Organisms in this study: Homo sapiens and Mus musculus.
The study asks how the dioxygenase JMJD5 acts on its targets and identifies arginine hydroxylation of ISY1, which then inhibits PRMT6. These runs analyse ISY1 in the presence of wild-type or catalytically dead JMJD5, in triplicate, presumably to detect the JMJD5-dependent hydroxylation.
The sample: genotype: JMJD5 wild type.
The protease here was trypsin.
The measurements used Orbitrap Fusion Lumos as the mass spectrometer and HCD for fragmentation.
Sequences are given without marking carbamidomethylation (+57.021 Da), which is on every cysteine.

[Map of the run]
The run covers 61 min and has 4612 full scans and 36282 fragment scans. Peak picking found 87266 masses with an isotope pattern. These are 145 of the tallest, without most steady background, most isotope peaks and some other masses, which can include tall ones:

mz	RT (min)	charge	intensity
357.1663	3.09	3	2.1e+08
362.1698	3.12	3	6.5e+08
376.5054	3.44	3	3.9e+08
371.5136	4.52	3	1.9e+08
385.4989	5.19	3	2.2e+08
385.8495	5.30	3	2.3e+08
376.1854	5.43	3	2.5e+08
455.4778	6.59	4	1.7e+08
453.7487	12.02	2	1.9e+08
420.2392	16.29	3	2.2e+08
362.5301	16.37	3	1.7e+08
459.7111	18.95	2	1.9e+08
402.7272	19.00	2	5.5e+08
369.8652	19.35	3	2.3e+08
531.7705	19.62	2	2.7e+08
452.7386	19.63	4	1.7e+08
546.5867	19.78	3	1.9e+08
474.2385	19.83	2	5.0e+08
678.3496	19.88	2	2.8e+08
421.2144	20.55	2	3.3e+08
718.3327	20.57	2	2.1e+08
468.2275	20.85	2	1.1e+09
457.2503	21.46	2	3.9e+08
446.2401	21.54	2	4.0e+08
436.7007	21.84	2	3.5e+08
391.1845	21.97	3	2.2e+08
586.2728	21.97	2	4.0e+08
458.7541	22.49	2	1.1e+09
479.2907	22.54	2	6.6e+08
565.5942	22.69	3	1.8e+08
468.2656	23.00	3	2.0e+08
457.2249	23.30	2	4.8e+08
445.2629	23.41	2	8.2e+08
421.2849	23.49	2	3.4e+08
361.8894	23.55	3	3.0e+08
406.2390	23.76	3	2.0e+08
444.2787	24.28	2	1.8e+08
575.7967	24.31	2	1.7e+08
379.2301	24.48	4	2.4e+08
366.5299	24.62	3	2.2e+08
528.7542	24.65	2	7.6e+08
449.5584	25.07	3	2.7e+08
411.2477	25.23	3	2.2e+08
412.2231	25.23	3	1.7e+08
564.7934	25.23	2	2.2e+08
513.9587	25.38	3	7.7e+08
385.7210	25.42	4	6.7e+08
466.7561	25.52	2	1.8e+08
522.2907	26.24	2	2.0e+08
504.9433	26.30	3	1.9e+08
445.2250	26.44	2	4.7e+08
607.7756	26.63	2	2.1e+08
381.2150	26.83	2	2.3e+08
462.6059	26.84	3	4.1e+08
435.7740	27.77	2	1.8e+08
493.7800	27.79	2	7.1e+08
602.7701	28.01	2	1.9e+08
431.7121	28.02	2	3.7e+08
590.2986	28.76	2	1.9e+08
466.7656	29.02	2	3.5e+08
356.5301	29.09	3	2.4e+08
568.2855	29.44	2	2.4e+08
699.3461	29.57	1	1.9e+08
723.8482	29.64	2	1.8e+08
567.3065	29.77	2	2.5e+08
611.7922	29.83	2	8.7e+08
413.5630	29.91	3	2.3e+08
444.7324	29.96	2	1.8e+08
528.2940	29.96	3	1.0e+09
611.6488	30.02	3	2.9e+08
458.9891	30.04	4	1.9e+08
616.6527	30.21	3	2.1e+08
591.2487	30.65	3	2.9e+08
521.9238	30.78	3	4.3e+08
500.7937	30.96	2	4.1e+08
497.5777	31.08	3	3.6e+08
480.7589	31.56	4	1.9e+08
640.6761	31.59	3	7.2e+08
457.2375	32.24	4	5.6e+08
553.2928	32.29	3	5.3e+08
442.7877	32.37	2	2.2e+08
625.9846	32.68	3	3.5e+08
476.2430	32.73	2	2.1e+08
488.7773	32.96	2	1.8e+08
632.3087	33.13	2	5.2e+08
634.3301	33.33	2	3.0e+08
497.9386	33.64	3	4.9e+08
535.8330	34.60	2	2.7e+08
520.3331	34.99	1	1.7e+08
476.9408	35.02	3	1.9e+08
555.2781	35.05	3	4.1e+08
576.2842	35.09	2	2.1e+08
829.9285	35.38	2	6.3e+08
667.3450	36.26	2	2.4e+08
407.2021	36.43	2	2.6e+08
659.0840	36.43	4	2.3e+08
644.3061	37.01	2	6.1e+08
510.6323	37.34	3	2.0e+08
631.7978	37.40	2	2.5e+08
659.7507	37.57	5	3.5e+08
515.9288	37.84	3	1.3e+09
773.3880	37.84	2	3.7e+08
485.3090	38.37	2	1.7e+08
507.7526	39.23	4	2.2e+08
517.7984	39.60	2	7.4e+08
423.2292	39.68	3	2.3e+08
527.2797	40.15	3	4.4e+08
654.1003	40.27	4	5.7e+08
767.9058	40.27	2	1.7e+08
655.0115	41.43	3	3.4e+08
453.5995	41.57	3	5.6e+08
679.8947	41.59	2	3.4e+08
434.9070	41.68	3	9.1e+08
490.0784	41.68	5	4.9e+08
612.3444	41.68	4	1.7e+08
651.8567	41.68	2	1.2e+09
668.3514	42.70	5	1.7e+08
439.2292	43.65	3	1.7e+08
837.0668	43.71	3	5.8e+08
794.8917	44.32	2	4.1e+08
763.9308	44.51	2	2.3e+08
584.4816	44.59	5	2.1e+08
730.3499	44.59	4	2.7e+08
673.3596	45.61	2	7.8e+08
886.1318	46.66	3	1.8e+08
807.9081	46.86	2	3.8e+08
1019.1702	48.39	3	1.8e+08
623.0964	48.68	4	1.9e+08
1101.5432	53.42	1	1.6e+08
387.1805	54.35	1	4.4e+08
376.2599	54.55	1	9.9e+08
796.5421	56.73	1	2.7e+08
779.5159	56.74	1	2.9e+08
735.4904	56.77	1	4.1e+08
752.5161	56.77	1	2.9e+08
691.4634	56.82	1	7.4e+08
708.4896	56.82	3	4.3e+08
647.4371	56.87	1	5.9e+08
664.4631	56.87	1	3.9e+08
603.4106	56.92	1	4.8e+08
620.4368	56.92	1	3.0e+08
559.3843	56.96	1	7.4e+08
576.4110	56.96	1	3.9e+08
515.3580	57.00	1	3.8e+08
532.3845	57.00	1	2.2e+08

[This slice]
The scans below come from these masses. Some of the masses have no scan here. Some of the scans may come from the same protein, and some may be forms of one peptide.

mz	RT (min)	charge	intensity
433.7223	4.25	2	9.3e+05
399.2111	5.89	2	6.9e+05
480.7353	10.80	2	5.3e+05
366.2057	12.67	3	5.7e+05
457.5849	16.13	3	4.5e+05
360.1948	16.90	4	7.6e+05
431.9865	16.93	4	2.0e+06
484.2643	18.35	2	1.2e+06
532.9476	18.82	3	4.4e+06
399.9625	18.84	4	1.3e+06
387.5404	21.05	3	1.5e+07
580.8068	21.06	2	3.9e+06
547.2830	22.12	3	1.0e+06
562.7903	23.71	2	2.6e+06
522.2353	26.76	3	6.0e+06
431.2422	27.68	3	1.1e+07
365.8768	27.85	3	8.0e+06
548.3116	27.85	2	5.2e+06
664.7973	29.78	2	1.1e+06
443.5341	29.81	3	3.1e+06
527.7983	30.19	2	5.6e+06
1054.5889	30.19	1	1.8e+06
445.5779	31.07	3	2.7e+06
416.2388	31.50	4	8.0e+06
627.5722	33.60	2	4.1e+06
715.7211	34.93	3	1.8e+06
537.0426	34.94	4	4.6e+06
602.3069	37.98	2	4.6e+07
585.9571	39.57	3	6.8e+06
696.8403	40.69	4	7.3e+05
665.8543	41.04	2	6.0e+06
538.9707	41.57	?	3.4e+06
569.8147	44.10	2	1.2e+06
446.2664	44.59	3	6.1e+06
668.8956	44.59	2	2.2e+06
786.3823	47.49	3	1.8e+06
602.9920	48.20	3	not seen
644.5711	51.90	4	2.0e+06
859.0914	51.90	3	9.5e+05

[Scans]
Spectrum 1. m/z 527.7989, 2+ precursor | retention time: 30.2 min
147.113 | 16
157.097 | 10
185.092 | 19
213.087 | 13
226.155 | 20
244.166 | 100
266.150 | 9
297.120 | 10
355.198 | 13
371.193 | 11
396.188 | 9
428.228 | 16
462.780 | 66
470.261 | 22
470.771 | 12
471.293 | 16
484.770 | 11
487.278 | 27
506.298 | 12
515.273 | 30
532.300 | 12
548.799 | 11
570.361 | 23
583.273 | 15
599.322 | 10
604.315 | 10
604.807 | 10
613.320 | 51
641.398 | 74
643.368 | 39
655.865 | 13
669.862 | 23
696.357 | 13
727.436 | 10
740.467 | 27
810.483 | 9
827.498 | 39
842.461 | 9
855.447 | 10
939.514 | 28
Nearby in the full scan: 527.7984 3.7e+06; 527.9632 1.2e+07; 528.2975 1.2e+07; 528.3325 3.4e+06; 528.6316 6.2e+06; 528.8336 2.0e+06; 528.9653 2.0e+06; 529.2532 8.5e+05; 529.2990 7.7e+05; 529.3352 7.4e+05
Proposed sequence: (carb)-SPSVAVVQPK - 0.85
Explained peaks: y1 = 147.113, y2 = 244.166, y4 = 471.293, y5 = 570.361, y6 = 641.398, y7 = 740.467, y8 = 827.498, y9++ = 462.780, y2-H2O = 226.155, y3-NH3 = 355.198, b3-H2O = 297.120, b4-H2O = 396.188, internal-PS-CO = 157.097, internal-PS = 185.092

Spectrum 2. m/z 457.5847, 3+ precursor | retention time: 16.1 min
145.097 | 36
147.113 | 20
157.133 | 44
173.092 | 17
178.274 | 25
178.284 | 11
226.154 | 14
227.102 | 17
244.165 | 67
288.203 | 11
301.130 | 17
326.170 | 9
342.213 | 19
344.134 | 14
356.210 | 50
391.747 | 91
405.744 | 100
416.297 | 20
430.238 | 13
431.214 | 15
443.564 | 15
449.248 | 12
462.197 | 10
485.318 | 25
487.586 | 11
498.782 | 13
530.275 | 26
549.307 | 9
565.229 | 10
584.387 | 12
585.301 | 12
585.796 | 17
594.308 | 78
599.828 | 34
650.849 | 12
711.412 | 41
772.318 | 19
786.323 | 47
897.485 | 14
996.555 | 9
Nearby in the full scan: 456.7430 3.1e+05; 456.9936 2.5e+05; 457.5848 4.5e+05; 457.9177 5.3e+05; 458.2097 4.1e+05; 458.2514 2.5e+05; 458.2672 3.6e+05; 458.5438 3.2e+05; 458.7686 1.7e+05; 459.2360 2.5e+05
Proposed sequence: TATTVGISREHAK - 0.90
Explained peaks: y1 = 147.113, y8 = 897.485, y8++ = 449.248, y9 = 996.555, y9++ = 498.782, y10++ = 549.307, y11++ = 599.828, b2 = 173.092, a2 = 145.097

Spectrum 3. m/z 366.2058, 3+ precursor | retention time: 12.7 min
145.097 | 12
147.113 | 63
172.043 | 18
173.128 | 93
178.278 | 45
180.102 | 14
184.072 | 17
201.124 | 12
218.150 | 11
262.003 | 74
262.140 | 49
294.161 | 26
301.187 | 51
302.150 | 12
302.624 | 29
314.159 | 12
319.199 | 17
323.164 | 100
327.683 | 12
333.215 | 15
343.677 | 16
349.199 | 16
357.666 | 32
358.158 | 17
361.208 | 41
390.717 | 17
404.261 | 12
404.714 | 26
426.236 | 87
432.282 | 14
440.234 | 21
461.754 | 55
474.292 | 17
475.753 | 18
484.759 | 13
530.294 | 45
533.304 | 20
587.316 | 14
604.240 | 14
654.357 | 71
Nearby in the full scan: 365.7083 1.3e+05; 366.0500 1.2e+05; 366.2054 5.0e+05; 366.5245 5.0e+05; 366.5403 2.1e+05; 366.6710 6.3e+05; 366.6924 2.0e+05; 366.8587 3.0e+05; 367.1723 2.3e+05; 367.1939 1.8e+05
Proposed sequence: RYGRFQAAK - 0.98
Explained peaks: y1 = 147.113, y2 = 218.150, y3++ = 145.097, b6++ = 404.714, b7++ = 440.234, b8++ = 475.753, y2-NH3 = 201.124, a3 = 349.199

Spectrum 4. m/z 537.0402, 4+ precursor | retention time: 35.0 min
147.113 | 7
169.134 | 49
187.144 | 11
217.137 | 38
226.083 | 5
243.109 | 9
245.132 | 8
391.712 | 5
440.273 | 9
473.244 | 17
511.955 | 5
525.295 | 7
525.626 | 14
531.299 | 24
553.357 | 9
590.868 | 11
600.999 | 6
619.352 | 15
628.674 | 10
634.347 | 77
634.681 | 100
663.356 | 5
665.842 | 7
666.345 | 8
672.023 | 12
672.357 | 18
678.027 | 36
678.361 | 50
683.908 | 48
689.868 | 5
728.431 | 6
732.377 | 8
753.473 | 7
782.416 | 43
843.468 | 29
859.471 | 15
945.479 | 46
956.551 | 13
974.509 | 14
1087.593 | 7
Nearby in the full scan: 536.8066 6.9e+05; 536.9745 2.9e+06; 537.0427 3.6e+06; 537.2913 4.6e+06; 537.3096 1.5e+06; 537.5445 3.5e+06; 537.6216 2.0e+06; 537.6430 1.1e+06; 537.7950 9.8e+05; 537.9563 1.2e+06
Proposed sequence: LMTVRTITGNIYYARSGTK - 0.90
Explained peaks: y1 = 147.113, y6 = 619.352, y7 = 782.416, y7++ = 391.712, y8 = 945.479, y8++ = 473.244, y12++ = 665.842, y17+++ = 634.347, y18+++ = 678.027, b2 = 245.132, b10 = 1087.593, a2 = 217.137, y17+++ isotope = 634.681, y12++ isotope = 666.345, y18+++ isotope = 678.361

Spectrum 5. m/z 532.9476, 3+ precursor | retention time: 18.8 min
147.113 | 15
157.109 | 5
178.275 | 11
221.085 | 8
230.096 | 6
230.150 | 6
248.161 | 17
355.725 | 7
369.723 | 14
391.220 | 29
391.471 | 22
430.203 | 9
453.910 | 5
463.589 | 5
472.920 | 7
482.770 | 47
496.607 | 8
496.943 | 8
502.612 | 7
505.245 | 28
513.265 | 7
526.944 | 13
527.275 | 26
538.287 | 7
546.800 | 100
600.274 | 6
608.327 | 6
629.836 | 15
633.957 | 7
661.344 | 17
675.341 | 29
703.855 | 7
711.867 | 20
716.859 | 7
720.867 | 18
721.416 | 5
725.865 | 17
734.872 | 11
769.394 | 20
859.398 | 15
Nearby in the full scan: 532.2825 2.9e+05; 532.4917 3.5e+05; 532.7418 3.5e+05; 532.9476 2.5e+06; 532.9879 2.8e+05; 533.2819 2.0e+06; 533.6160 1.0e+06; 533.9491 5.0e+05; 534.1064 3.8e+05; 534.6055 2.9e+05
Proposed sequence: RPARGSLPEQPCTK - 0.90
Explained peaks: y1 = 147.113, y2 = 248.161, y4 = 505.245, y7 = 859.398, y7++ = 430.203, y13++ = 720.867, b7++ = 369.723, b9++ = 482.770, b10++ = 546.800, b12++ = 675.341, b13++ = 725.865, y2-H2O = 230.150, y13-H2O++ = 711.867, b6-NH3 = 608.327, b7-NH3 = 721.416, b10-NH3++ = 538.287, b13-H2O++ = 716.859, p-H2O+++ = 526.944, p-NH3+++ = 527.275

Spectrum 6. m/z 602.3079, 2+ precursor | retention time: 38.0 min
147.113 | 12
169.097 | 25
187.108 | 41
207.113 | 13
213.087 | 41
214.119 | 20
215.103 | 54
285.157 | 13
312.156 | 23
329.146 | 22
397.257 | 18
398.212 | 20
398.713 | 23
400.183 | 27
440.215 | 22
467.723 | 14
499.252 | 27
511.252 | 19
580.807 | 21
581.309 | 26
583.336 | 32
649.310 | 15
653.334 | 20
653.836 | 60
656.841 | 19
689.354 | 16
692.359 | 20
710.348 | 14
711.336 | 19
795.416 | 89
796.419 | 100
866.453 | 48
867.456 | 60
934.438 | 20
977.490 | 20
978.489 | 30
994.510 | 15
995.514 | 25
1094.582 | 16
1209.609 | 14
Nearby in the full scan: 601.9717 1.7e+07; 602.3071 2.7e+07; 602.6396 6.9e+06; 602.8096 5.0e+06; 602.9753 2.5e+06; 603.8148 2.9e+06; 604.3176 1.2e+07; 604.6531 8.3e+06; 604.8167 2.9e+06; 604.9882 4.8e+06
Proposed sequence: no confident match

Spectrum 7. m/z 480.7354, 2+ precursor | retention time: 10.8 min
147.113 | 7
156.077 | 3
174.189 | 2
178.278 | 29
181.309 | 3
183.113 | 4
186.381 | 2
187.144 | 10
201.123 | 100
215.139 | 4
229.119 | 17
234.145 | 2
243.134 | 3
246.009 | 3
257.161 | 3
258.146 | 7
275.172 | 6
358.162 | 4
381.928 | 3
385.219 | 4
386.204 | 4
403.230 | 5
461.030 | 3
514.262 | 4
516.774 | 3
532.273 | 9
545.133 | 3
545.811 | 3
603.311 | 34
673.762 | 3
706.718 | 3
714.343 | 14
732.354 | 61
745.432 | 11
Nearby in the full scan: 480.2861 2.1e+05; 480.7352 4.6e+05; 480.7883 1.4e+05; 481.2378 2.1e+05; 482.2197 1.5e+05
Proposed sequence: DLEAEQQK - 0.99
Explained peaks: y1 = 147.113, y2 = 275.172, y3 = 403.230, y4 = 532.273, y5 = 603.311, y6 = 732.354, b2 = 229.119, b3 = 358.162, y2-H2O = 257.161, y2-NH3 = 258.146, y3-H2O = 385.219, y3-NH3 = 386.204, y4-H2O = 514.262, y6-H2O = 714.343, a2 = 201.123, internal-LE-CO = 215.139, internal-LE = 243.134

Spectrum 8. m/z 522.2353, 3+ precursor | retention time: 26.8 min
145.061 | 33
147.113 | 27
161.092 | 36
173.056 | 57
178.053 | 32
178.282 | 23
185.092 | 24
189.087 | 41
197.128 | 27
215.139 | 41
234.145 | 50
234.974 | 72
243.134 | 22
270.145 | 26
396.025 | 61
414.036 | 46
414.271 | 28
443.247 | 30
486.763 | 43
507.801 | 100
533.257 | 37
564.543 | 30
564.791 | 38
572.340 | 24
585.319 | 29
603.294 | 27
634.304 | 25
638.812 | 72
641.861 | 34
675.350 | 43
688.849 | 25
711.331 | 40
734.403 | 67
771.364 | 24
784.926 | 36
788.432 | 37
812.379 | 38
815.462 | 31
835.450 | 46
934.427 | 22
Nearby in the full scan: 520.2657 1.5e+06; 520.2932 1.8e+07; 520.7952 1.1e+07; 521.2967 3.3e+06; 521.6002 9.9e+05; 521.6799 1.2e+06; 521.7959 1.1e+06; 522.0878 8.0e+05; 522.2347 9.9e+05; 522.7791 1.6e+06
Proposed sequence: NNDFYVTGESYAGK - 0.60
Explained peaks: y1 = 147.113, y7 = 711.331, y8 = 812.379

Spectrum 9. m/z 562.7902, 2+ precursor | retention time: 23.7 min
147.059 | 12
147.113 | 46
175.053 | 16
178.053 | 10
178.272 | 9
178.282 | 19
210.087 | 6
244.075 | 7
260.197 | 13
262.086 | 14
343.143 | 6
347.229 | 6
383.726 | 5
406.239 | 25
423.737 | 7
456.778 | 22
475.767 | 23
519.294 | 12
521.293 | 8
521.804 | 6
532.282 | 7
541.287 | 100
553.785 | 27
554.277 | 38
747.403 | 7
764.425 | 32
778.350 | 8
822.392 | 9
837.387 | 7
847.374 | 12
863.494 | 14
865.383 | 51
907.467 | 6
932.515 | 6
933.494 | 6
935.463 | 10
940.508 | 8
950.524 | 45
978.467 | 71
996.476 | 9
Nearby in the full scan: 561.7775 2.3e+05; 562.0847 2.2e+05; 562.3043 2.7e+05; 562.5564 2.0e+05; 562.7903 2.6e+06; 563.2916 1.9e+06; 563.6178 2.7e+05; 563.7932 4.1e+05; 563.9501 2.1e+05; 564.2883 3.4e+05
Proposed sequence: (carb)-MSVSRSSSLK - 0.90
Explained peaks: y1 = 147.113, y2 = 260.197, y3 = 347.229, y5 = 521.293, y7 = 764.425, y8 = 863.494, y9 = 950.524, y9++ = 475.767, b1 = 175.053, b2 = 262.086, b7 = 778.350, b8 = 865.383, b9 = 978.467, y7-NH3 = 747.403, y8-NH3++ = 423.737, y9-H2O = 932.515, y9-NH3 = 933.494, b2-H2O = 244.075, b3-H2O = 343.143, b8-H2O = 847.374, a1 = 147.059, a8 = 837.387, p-H2O++ = 553.785, p-NH3++ = 554.277

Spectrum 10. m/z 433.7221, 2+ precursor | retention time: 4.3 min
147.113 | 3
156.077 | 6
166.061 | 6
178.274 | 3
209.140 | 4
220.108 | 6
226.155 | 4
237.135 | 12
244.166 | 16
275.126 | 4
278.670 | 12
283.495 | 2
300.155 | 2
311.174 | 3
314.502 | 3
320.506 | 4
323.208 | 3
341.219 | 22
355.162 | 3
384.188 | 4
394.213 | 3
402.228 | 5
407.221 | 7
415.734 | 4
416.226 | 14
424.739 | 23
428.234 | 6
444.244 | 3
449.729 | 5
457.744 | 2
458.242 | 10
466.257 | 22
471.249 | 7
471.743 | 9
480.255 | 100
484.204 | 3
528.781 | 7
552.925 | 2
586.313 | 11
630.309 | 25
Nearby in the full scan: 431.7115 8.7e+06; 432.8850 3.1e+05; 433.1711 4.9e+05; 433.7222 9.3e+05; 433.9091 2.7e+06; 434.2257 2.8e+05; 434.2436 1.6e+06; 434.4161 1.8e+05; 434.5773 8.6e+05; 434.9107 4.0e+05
Proposed sequence: VHPEQEK - 0.80
Explained peaks: y1 = 147.113, y5 = 630.309, y6++ = 384.188, b2 = 237.135, a2 = 209.140

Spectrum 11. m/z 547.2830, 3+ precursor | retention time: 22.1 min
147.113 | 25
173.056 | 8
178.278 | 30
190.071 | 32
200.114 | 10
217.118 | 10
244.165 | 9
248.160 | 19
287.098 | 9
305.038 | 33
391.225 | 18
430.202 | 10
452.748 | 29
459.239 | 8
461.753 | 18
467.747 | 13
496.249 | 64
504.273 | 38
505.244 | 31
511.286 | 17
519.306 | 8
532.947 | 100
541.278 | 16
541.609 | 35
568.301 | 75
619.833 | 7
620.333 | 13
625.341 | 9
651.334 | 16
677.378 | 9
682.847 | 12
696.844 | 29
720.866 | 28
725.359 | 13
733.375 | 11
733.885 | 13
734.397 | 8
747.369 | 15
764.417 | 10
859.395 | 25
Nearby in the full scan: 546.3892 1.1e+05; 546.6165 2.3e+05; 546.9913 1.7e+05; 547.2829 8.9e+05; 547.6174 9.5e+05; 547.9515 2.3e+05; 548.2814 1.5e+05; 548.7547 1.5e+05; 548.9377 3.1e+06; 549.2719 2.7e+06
Proposed sequence: (carb)-RPARGSLPEQPCTK - 0.35
Explained peaks: y1 = 147.113, y2 = 248.160, y4 = 505.244, y7 = 859.395, y7++ = 430.202, y13++ = 720.866, b1 = 200.114, b7++ = 391.225, b9++ = 504.273, b10++ = 568.301, b12++ = 696.844, b13++ = 747.369, b6-NH3 = 651.334, b7-NH3 = 764.417, p-H2O+++ = 541.278, p-NH3+++ = 541.609

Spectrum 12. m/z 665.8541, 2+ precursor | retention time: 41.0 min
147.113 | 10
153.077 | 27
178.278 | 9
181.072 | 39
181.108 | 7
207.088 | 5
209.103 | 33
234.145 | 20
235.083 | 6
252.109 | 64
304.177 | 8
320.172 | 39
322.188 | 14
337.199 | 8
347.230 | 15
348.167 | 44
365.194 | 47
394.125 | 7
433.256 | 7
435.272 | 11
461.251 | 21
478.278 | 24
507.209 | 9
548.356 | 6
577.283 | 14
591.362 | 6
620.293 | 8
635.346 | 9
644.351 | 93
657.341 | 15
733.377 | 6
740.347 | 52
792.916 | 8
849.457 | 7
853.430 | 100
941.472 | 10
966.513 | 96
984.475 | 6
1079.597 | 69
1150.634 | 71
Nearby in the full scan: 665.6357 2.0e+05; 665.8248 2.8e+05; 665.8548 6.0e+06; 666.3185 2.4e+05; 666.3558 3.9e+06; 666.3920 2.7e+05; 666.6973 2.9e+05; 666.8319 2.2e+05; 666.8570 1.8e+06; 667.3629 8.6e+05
Proposed sequence: HNFPHTHLLSK - 0.50
Explained peaks: y1 = 147.113, y2 = 234.145, y3 = 347.230, y9 = 1079.597, b2 = 252.109, b8 = 984.475, b2-NH3 = 235.083, p-NH3++ = 657.341

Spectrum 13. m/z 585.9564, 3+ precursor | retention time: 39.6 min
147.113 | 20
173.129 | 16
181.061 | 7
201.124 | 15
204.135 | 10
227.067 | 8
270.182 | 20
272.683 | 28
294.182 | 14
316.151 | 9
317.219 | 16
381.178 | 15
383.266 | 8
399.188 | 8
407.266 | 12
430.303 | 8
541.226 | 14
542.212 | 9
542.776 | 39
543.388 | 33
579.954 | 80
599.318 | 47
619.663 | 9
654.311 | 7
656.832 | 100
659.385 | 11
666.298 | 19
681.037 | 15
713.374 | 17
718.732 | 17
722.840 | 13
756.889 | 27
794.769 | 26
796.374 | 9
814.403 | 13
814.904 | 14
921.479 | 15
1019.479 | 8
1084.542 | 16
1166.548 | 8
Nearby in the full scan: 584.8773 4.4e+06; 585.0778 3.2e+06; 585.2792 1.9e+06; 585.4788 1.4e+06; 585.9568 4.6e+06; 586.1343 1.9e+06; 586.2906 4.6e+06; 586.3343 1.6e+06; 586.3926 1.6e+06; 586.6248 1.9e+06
Proposed sequence: QDSLDIYNERDLFK - 0.99
Explained peaks: y1 = 147.113, y2 = 294.182, y3 = 407.266, y3++ = 204.135, y7 = 921.479, y8 = 1084.542, y8++ = 542.776, y9++ = 599.318, y10++ = 656.832, y11++ = 713.374, y12++ = 756.889, y13++ = 814.403, b2-NH3 = 227.067, b5-H2O = 541.226, b5-NH3 = 542.212, b6-H2O = 654.311, b11-H2O++ = 666.298, b12-H2O++ = 722.840, b13-H2O++ = 796.374, p-H2O+++ = 579.954, internal-SL-CO = 173.129, internal-SL = 201.124, internal-DSL = 316.151, y13++ isotope = 814.904

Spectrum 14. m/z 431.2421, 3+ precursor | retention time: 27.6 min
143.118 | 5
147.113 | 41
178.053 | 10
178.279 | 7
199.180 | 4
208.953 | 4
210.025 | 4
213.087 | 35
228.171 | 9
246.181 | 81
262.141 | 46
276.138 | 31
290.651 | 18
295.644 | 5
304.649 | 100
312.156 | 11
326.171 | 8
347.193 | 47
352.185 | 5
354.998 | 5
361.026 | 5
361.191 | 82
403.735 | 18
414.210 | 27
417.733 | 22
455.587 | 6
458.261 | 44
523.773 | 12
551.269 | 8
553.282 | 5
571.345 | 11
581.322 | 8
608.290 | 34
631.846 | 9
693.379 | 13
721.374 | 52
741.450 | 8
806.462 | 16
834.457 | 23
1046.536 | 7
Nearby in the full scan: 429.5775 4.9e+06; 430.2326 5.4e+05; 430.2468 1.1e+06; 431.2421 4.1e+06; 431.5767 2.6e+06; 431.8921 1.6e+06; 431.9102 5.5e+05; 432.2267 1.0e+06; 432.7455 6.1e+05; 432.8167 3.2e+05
Proposed sequence: ARADHGLIPDVK - 0.99
Explained peaks: y1 = 147.113, y2 = 246.181, y4 = 458.261, y5 = 571.345, y7 = 741.450, b4 = 414.210, b5 = 551.269, b5++ = 276.138, b6 = 608.290, b6++ = 304.649, b7 = 721.374, b7++ = 361.191, b8 = 834.457, b8++ = 417.733, b10 = 1046.536, b10++ = 523.773, y2-H2O = 228.171, b6-H2O++ = 295.644, b7-H2O++ = 352.185, a7 = 693.379, a8 = 806.462, internal-PD = 213.087, internal-PDV = 312.156, internal-IPD = 326.171

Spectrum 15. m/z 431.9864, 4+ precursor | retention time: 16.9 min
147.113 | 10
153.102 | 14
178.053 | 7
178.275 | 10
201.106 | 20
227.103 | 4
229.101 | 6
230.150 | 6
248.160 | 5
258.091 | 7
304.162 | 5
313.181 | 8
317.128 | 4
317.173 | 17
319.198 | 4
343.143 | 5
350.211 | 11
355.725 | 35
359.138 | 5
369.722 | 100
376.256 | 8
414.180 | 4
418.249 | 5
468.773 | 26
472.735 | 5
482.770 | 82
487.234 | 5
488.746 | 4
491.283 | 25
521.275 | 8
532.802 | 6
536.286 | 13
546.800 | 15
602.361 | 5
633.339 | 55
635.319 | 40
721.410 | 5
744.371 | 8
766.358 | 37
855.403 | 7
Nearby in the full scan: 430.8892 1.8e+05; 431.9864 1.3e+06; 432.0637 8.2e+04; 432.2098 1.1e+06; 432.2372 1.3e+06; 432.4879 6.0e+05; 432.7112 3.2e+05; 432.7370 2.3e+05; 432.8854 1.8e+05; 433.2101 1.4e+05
Compared with scan 5, the neutral mass is about 128.10 Da heavier. Shared peaks include that scan's b7++, b9++, b10++ and y1. Shifted by that mass: scan 5's y2 to 376.256 (y3 here), y4 to 633.339 (y5 here).
Proposed sequence: RPARGSLPEQPCTKK - 0.98
Explained peaks: y1 = 147.113, y3 = 376.256, y4 = 536.286, y5 = 633.339, y5++ = 317.173, b6++ = 313.181, b7++ = 369.722, b8++ = 418.249, b9++ = 482.770, b10++ = 546.800, y6-NH3 = 744.371, b7-NH3 = 721.410, internal-PE = 227.103, internal-TK = 230.150, internal-PC = 258.091, internal-PCT = 359.138, internal-PCTK = 487.234

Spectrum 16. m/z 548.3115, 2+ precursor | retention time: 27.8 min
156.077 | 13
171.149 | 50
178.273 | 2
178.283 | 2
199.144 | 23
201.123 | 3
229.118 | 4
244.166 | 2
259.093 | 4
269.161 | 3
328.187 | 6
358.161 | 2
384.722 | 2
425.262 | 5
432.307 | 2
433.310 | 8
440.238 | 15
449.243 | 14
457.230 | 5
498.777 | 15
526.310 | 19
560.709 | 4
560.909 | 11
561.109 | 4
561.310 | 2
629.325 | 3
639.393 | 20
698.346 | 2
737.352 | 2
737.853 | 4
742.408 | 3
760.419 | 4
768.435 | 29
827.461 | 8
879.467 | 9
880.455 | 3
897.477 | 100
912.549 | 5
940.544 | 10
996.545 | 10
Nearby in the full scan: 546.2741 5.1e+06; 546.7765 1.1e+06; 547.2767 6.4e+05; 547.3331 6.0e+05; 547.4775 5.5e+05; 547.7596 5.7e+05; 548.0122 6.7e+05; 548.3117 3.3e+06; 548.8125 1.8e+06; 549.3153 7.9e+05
Proposed sequence: VVEELTRIH - 0.99
Explained peaks: y1 = 156.077, y2 = 269.161, y3 = 425.262, y4 = 526.310, y5 = 639.393, y6 = 768.435, y6++ = 384.722, y7 = 897.477, y7++ = 449.243, y8 = 996.545, y8++ = 498.777, b2 = 199.144, b3 = 328.187, b4 = 457.230, b7 = 827.461, b8 = 940.544, y7-H2O = 879.467, y7-NH3 = 880.455, y7-H2O++ = 440.238, a2 = 171.149, a8 = 912.549, internal-VE-CO = 201.123, internal-VE = 229.118, internal-EE = 259.093, internal-VEE = 358.161

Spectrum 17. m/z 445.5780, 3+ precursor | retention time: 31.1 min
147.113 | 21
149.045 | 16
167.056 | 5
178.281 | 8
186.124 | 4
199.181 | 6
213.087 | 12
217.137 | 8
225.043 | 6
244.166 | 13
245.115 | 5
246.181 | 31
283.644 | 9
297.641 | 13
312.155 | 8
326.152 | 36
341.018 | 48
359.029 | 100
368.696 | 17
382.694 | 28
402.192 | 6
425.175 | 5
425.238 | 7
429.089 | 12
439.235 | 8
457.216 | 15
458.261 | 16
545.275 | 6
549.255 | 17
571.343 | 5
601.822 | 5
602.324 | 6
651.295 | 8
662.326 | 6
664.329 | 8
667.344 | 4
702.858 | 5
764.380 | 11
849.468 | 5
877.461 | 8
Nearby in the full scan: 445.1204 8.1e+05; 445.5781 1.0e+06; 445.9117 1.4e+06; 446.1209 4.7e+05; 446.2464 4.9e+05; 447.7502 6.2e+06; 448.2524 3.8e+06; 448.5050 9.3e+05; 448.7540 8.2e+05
Against scan 14, the neutral mass is about 43.01 Da heavier. Recurring here: that scan's y1, y2, y4 and y5. Shifted by that mass, divided by the ion's charge: that scan's b4 to 457.216, b5++ to 297.641, b6 to 651.295, b6++ to 326.152, b7 to 764.380.
Proposed sequence: (carb)-ARADHGLIPDVK - 0.55
Explained peaks: y1 = 147.113, y2 = 246.181, y4 = 458.261, y5 = 571.343, b4 = 457.216, b5++ = 297.641, b6 = 651.295, b6++ = 326.152, b7 = 764.380, b7++ = 382.694, b8 = 877.461, b8++ = 439.235, b10++ = 545.275, y11-NH3++ = 602.324, a8 = 849.468, internal-PDV = 312.155, internal-IPDV = 425.238

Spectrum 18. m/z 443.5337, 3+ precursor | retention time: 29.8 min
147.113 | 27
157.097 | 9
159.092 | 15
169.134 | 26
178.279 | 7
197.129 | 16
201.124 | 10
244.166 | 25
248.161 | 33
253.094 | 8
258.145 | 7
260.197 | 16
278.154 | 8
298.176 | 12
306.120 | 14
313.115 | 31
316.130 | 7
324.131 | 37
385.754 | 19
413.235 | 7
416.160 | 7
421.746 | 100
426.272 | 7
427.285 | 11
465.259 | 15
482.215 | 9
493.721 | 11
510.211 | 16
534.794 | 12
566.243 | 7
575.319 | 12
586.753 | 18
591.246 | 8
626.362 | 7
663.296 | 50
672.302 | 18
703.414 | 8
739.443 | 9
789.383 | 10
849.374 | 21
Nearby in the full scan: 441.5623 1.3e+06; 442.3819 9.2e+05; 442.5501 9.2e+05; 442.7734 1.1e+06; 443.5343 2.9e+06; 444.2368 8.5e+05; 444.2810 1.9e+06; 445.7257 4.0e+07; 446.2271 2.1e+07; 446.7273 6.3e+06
Proposed sequence: GVADHWPCMQK - 0.99
Explained peaks: y1 = 147.113, y4 = 566.243, y5 = 663.296, y6 = 849.374, y7++ = 493.721, y9++ = 586.753, b2 = 157.097, y2-NH3 = 258.145, internal-ADH = 324.131, internal-ADHW = 510.211, W immonium = 159.092

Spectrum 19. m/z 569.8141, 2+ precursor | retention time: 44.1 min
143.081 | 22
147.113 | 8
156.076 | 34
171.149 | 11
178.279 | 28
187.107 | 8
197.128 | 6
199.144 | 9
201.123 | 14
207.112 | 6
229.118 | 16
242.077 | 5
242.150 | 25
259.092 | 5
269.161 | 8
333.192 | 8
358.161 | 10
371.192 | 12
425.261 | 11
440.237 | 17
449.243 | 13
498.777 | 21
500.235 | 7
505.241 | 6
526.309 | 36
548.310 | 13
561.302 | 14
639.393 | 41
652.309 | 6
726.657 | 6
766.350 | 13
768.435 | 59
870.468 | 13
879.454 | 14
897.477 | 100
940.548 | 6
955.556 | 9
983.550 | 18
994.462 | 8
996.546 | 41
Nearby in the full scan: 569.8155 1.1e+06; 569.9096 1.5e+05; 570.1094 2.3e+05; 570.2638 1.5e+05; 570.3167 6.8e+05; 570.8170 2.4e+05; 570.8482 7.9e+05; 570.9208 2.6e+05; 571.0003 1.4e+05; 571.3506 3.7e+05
Against scan 16, the neutral mass is about 43.01 Da heavier. Shared peaks include scan 16's y3, y4, y5, y6, y7, y7++, y8 and y8++. Shifted by that mass: scan 16's b2 to 242.150, b3 to 371.192, b4 to 500.235, b7 to 870.468, b8 to 983.550.
Proposed sequence: (carb)-VVEELTRIH - 0.85
Explained peaks: y1 = 156.076, y2 = 269.161, y3 = 425.261, y4 = 526.309, y5 = 639.393, y6 = 768.435, y7 = 897.477, y7++ = 449.243, y8 = 996.546, y8++ = 498.777, b1 = 143.081, b2 = 242.150, b3 = 371.192, b4 = 500.235, b7 = 870.468, b8 = 983.550, y7-H2O++ = 440.237, a8 = 955.556, p-NH3++ = 561.302, internal-VE-CO = 201.123, internal-VE = 229.118, internal-EE = 259.092, internal-VEE = 358.161

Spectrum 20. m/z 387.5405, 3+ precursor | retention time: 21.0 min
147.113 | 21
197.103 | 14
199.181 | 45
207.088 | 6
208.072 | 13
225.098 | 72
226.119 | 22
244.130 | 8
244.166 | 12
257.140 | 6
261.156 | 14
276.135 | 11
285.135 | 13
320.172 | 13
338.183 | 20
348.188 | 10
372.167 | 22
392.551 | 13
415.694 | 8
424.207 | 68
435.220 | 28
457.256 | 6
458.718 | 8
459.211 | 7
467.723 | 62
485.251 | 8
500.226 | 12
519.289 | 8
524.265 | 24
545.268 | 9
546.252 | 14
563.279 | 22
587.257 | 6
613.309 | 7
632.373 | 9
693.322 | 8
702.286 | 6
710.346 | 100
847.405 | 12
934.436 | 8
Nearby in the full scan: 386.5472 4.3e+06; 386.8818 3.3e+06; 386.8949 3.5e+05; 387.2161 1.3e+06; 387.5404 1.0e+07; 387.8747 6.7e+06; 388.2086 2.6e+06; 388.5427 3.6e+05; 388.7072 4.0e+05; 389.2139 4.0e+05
Proposed sequence: LLSHFQSSNK - 0.99
Explained peaks: y1 = 147.113, y2 = 261.156, y3 = 348.188, y4 = 435.220, y5 = 563.279, y6 = 710.346, y7 = 847.405, y7++ = 424.207, y8 = 934.436, y8++ = 467.723, y9++ = 524.265, y2-NH3 = 244.130, y5-H2O = 545.268, y5-NH3 = 546.252, y6-NH3 = 693.322, y7-NH3++ = 415.694, y8-H2O++ = 458.718, y8-NH3++ = 459.211, a2 = 199.181, internal-SH-CO = 197.103, internal-SH-H2O = 207.088, internal-SH = 225.098, internal-HF-CO = 257.140, internal-FQ = 276.135, internal-HF = 285.135, internal-LSH-H2O = 320.172, internal-LSH = 338.183, internal-SHF = 372.167, internal-LSHF = 485.251, internal-SHFQ = 500.226

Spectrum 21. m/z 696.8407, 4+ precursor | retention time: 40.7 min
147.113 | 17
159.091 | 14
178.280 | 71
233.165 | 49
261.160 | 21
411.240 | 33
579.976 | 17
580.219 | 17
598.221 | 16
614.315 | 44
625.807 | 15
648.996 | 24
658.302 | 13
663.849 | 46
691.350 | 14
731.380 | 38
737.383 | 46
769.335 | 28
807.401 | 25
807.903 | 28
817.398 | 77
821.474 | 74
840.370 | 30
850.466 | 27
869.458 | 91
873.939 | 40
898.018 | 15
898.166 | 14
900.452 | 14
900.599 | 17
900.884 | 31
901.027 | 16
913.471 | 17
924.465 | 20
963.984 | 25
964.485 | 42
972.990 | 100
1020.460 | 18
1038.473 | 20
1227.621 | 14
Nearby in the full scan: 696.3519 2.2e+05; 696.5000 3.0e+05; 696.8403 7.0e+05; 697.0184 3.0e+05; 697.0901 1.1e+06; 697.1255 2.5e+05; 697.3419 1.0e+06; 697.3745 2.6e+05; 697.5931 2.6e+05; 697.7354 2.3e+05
Proposed sequence: FLYGCQAPTICFVYQDPQGRHVK - 0.99
Explained peaks: y1 = 147.113, y7 = 821.474, y7++ = 411.240, y10 = 1227.621, y10++ = 614.315, y11++ = 663.849, y12++ = 737.383, y13++ = 817.398, y14++ = 873.939, y15++ = 924.465, y16++ = 972.990, y16+++ = 648.996, b2 = 261.160, b6 = 769.335, b7 = 840.370, b9 = 1038.473, y16-H2O++ = 963.984, y16-NH3++ = 964.485, b9-H2O = 1020.460, a2 = 233.165

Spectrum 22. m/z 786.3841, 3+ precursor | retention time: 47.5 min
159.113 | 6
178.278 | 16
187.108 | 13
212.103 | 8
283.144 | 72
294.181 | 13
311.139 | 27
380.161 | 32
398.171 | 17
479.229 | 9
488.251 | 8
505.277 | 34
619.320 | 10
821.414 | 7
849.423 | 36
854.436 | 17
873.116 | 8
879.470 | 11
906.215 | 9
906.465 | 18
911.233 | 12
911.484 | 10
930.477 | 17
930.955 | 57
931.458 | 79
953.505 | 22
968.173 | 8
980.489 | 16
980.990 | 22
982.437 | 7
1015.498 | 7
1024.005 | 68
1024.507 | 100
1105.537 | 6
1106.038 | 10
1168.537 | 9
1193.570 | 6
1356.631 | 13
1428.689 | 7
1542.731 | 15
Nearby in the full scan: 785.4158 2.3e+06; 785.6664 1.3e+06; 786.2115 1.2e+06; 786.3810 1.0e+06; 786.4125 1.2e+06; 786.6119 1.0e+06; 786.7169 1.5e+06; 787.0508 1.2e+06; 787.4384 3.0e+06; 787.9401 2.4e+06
Proposed sequence: FYSVYGSGQRAFDLFNPNFK - 0.99
Explained peaks: y2 = 294.181, y4 = 505.277, y5 = 619.320, y7 = 879.470, y15++ = 849.423, y16++ = 930.955, y17++ = 980.489, y18++ = 1024.005, y19++ = 1105.537, b2 = 311.139, b3 = 398.171, y4-NH3 = 488.251, y18-NH3++ = 1015.498, b3-H2O = 380.161, b4-H2O = 479.229, a2 = 283.144, internal-SV-CO = 159.113, internal-SV = 187.108, internal-NP = 212.103, y16++ isotope = 931.458, y17++ isotope = 980.990, y18++ isotope = 1024.507, y19++ isotope = 1106.038

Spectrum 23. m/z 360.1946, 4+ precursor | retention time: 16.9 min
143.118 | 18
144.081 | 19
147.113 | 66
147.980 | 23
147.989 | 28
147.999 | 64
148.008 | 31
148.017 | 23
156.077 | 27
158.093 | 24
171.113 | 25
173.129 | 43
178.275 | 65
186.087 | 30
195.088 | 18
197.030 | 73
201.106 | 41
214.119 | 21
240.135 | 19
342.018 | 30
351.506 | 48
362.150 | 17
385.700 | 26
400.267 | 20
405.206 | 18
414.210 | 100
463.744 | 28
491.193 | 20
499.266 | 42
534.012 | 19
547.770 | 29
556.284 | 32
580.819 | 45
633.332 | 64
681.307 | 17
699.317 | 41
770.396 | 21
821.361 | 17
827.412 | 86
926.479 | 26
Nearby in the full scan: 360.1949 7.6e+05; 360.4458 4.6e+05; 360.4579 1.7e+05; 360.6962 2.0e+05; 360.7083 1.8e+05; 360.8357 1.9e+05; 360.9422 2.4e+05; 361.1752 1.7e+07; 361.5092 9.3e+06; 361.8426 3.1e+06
Proposed sequence: LGGVNAVGHSRGGEK - 0.99
Explained peaks: y1 = 147.113, y6 = 633.332, y7 = 770.396, y7++ = 385.700, y8 = 827.412, y8++ = 414.210, y9 = 926.479, y9++ = 463.744, y10++ = 499.266, y11++ = 556.284, b2 = 171.113, y8-H2O++ = 405.206, y11-NH3++ = 547.770, a2 = 143.118, internal-NA-CO = 158.093, internal-NA = 186.087, internal-GH = 195.088, internal-VN = 214.119

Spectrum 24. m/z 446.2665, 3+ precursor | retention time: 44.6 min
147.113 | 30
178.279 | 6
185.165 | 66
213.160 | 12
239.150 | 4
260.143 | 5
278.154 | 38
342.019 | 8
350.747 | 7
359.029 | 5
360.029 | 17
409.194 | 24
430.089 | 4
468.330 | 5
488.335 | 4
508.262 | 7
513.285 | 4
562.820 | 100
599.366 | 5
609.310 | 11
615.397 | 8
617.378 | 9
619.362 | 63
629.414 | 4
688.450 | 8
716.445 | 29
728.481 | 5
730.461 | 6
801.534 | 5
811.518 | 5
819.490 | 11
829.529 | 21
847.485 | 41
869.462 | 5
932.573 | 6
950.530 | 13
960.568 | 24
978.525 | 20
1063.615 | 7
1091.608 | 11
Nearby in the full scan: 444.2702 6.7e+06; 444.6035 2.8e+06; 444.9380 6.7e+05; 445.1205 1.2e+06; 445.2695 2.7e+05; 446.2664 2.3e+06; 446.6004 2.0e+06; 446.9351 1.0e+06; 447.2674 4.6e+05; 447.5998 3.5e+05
Proposed sequence: VIVRFLTVMMK - 0.99
Explained peaks: y1 = 147.113, y2 = 278.154, y3 = 409.194, y4 = 508.262, y5 = 609.310, y7 = 869.462, y8++ = 513.285, y9++ = 562.820, y10++ = 619.362, b2 = 213.160, b4 = 468.330, b5 = 615.397, b6 = 728.481, b7 = 829.529, y2-H2O = 260.143, b7-H2O = 811.518, a2 = 185.165, a7 = 801.534

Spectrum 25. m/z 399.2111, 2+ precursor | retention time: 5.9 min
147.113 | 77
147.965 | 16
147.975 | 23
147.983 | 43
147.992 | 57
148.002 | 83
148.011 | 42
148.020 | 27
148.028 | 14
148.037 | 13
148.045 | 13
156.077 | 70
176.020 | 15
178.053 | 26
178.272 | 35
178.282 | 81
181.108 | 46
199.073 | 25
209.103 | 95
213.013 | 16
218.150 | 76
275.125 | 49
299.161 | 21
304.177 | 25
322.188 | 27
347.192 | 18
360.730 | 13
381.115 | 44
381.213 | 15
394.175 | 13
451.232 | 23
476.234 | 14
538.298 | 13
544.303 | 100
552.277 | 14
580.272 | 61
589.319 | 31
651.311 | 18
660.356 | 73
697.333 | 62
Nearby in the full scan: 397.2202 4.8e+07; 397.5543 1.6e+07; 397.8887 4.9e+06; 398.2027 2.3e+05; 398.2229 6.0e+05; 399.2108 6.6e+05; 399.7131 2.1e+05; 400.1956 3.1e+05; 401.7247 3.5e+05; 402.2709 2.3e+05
Proposed sequence: HAIEEAK - 0.99
Explained peaks: y1 = 147.113, y2 = 218.150, y3 = 347.192, y4 = 476.234, y5 = 589.319, y6 = 660.356, b2 = 209.103, b3 = 322.188, b4 = 451.232, b5 = 580.272, b6 = 651.311, b3-H2O = 304.177, a2 = 181.108, a5 = 552.277

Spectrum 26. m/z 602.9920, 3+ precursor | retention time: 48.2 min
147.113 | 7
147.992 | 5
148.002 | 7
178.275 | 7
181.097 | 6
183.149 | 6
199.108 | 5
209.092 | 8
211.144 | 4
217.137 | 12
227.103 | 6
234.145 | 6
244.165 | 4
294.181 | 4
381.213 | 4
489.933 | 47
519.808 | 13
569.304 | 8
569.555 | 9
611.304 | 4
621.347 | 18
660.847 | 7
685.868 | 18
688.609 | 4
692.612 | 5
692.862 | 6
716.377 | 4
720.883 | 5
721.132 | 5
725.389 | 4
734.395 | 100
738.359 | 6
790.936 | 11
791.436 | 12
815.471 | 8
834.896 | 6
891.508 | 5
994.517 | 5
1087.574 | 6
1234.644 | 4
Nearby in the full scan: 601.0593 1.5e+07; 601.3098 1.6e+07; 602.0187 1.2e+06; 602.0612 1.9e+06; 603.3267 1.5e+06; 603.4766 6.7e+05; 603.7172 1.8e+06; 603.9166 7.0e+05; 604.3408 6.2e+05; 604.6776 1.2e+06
Proposed sequence: EPLPEYVRLVTEFSK - 0.99
Explained peaks: y1 = 147.113, y2 = 234.145, y3 = 381.213, y5 = 611.304, y10++ = 621.347, y11++ = 685.868, y12++ = 734.395, y12+++ = 489.933, y13++ = 790.936, b2 = 227.103, y12-H2O++ = 725.389, b2-H2O = 209.092, a2 = 199.108, internal-PL-CO = 183.149, internal-PL = 211.144, y13++ isotope = 791.436

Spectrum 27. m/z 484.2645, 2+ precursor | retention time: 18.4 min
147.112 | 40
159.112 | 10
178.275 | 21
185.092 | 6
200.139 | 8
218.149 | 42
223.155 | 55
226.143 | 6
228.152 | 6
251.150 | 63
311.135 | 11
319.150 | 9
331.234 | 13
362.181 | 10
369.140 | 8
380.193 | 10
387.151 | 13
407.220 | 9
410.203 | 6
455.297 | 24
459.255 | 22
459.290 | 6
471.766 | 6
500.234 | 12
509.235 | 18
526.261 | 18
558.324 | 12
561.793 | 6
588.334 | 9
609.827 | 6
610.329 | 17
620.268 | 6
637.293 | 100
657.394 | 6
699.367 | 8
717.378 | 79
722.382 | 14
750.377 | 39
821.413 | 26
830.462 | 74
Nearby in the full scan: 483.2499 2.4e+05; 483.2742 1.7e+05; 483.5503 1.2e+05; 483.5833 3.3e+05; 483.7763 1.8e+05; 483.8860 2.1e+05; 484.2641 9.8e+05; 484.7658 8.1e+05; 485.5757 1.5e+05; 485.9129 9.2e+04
Proposed sequence: HLEEQIAK - 0.99
Explained peaks: y1 = 147.112, y2 = 218.149, y3 = 331.234, y4 = 459.290, y5 = 588.334, y6 = 717.378, y7 = 830.462, b2 = 251.150, b3 = 380.193, b4 = 509.235, b5 = 637.293, b5++ = 319.150, b6 = 750.377, b7 = 821.413, y2-H2O = 200.139, y6-H2O = 699.367, y7-NH3++ = 407.220, b3-H2O = 362.181, b5-NH3 = 620.268, a2 = 223.155, a6 = 722.382, internal-EEQ-H2O = 369.140, internal-EEQ = 387.151, internal-LEEQ = 500.234

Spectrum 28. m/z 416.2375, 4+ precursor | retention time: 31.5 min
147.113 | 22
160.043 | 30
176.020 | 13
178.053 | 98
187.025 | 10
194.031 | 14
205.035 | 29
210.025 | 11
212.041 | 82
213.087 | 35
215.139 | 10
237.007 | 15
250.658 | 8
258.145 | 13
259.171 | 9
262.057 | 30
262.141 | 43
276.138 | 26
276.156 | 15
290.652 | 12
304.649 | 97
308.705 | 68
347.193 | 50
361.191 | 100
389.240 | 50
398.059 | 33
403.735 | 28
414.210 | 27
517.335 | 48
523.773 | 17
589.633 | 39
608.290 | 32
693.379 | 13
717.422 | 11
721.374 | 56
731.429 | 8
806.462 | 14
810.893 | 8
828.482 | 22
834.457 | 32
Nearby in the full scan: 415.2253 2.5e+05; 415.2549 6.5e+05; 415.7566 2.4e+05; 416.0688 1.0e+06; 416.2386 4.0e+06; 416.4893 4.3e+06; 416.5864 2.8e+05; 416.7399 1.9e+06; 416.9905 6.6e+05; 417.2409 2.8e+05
Against scan 14, the neutral mass is about 370.22 Da heavier. The peaks in common include scan 14's b5++, b6, b6++, b7, b7++, b8, b10++ and y1. Moved by the same mass: that scan's y4 to 828.482 (y7 here).
Proposed sequence: ARADHGLIPDVKLEK - 0.99
Explained peaks: y1 = 147.113, y2 = 276.156, y3 = 389.240, y4 = 517.335, y4++ = 259.171, y5++ = 308.705, y6 = 731.429, y7 = 828.482, b4 = 414.210, b5++ = 276.138, b6 = 608.290, b6++ = 304.649, b7 = 721.374, b7++ = 361.191, b8 = 834.457, b10++ = 523.773, y2-H2O = 258.145, y4-NH3++ = 250.658, a7 = 693.379, a8 = 806.462, internal-PD = 213.087

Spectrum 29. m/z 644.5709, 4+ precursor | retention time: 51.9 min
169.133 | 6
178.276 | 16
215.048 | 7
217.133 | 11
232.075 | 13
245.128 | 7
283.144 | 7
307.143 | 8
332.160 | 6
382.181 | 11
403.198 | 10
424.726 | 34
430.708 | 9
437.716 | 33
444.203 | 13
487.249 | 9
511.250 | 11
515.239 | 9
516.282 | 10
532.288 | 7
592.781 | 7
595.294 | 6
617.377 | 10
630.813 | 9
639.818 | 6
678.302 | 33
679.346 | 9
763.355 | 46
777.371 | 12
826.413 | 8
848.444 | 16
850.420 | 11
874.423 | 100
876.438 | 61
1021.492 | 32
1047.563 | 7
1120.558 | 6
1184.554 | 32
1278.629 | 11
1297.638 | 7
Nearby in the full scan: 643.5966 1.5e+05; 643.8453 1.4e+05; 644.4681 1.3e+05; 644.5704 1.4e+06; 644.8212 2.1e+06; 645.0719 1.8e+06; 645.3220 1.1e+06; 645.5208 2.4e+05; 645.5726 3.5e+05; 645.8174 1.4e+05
Proposed sequence: ACFLRDIPFSAIYFPVYAHCK - 0.99
Explained peaks: y2 = 307.143, y3 = 444.203, y4 = 515.239, y5 = 678.302, y6 = 777.371, y7 = 874.423, y7++ = 437.716, y8 = 1021.492, y8++ = 511.250, y9 = 1184.554, y9++ = 592.781, y10 = 1297.638, y14++ = 850.420, b2 = 232.075, b6 = 763.355, b6++ = 382.181, b7 = 876.438, b8++ = 487.249, b9 = 1120.558, b11 = 1278.629, b11++ = 639.818, b10-H2O++ = 595.294, b11-H2O++ = 630.813, a7 = 848.444, internal-PF-CO = 217.133, internal-PF = 245.128, internal-PFS = 332.160, internal-PFSA = 403.198, internal-PFSAI = 516.282, internal-FLRD = 532.288, internal-PFSAIY = 679.346

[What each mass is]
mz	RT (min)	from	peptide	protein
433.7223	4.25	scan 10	VHPEQEK (uncertain)	FAM83D (or a close relative), if the peptide is right
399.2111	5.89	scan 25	HAIEEAK	CCNL2
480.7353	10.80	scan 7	DLEAEQQK	NDC80
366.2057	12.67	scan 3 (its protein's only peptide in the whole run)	RYGRFQAAK	DIPK2A (rests on one peptide)
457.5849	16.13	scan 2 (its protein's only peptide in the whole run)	TATTVGISREHAK	POLG (rests on one peptide)
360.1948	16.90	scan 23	LGGVNAVGHSRGGEK	KIF7
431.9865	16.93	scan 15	RPARGSLPEQPCTKK	KDM8
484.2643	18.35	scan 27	HLEEQIAK	NDC80
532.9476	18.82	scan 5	RPARGSLPEQPCTK	KDM8
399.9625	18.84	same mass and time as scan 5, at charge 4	RPARGSLPEQPCTK	KDM8
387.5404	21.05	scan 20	LLSHFQSSNK	FAM83D
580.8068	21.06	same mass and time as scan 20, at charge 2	LLSHFQSSNK	FAM83D
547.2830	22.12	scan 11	(carb)-RPARGSLPEQPCTK (only a guess)	KDM8, if the peptide is right
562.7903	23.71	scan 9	(carb)-MSVSRSSSLK	FAM83D
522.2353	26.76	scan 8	NNDFYVTGESYAGK (uncertain)	CPVL, if the peptide is right
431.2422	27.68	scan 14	ARADHGLIPDVK	KDM8
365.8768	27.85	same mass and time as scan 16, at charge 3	VVEELTRIH	DDB1
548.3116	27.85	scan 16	VVEELTRIH	DDB1
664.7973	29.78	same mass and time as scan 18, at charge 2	GVADHWPCMQK	KDM8
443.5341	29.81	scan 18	GVADHWPCMQK	KDM8
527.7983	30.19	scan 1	(carb)-SPSVAVVQPK	SLC25A12
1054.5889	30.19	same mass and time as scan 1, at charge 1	(carb)-SPSVAVVQPK	SLC25A12
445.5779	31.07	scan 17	(carb)-ARADHGLIPDVK (uncertain)	KDM8, if the peptide is right
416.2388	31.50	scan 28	ARADHGLIPDVKLEK	KDM8
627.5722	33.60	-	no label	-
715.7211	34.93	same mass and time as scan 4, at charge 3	LMTVRTITGNIYYARSGTK	FAM83D
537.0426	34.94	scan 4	LMTVRTITGNIYYARSGTK	FAM83D
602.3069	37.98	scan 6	no label	-
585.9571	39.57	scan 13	QDSLDIYNERDLFK	STRIP2
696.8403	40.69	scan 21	FLYGCQAPTICFVYQDPQGRHVK	DDB1
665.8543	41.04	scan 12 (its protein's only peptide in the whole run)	HNFPHTHLLSK (uncertain)	Trdmt1, if the peptide is right (rests on one peptide)
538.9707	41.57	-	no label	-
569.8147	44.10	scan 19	(carb)-VVEELTRIH	DDB1
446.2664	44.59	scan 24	VIVRFLTVMMK	RPS15A
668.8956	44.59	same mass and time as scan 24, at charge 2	VIVRFLTVMMK	RPS15A
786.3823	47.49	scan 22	FYSVYGSGQRAFDLFNPNFK	MRPS23
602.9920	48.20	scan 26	EPLPEYVRLVTEFSK	NOB1
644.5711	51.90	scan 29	ACFLRDIPFSAIYFPVYAHCK	SLC25A12
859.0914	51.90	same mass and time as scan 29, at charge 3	ACFLRDIPFSAIYFPVYAHCK	SLC25A12

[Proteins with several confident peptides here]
- Scans 1 and 29: 2 peptides of Electrogenic aspartate/glutamate antiporter SLC25A12, mitochondrial (SLC25A12, O75746). These scans cover residues 486-506 and 662-671 of its 678 residues.
- Scans 4, 9 and 20: 3 peptides of Protein FAM83D (FAM83D, Q9H4H8). These scans cover residues 218-236, 301-310 and 467-476 of its 585 residues. Scan 10 may belong here too.
- Scans 5, 14, 15, 18 and 28: 5 peptides of Bifunctional peptidase and arginyl-hydroxylase JMJD5 (KDM8, Q8N371). These scans cover residues 153-182 and 210-220 of its 416 residues. Scans 11 and 17 may belong here too.
- Scans 7 and 27: 2 peptides of Kinetochore protein NDC80 homolog (NDC80, O14777). These scans cover residues 386-393 and 599-606 of its 642 residues.
- Scans 16, 19 and 21: 2 peptides of DNA damage-binding protein 1 (DDB1, Q16531). These scans cover residues 169-191 and 1132-1140 of its 1140 residues.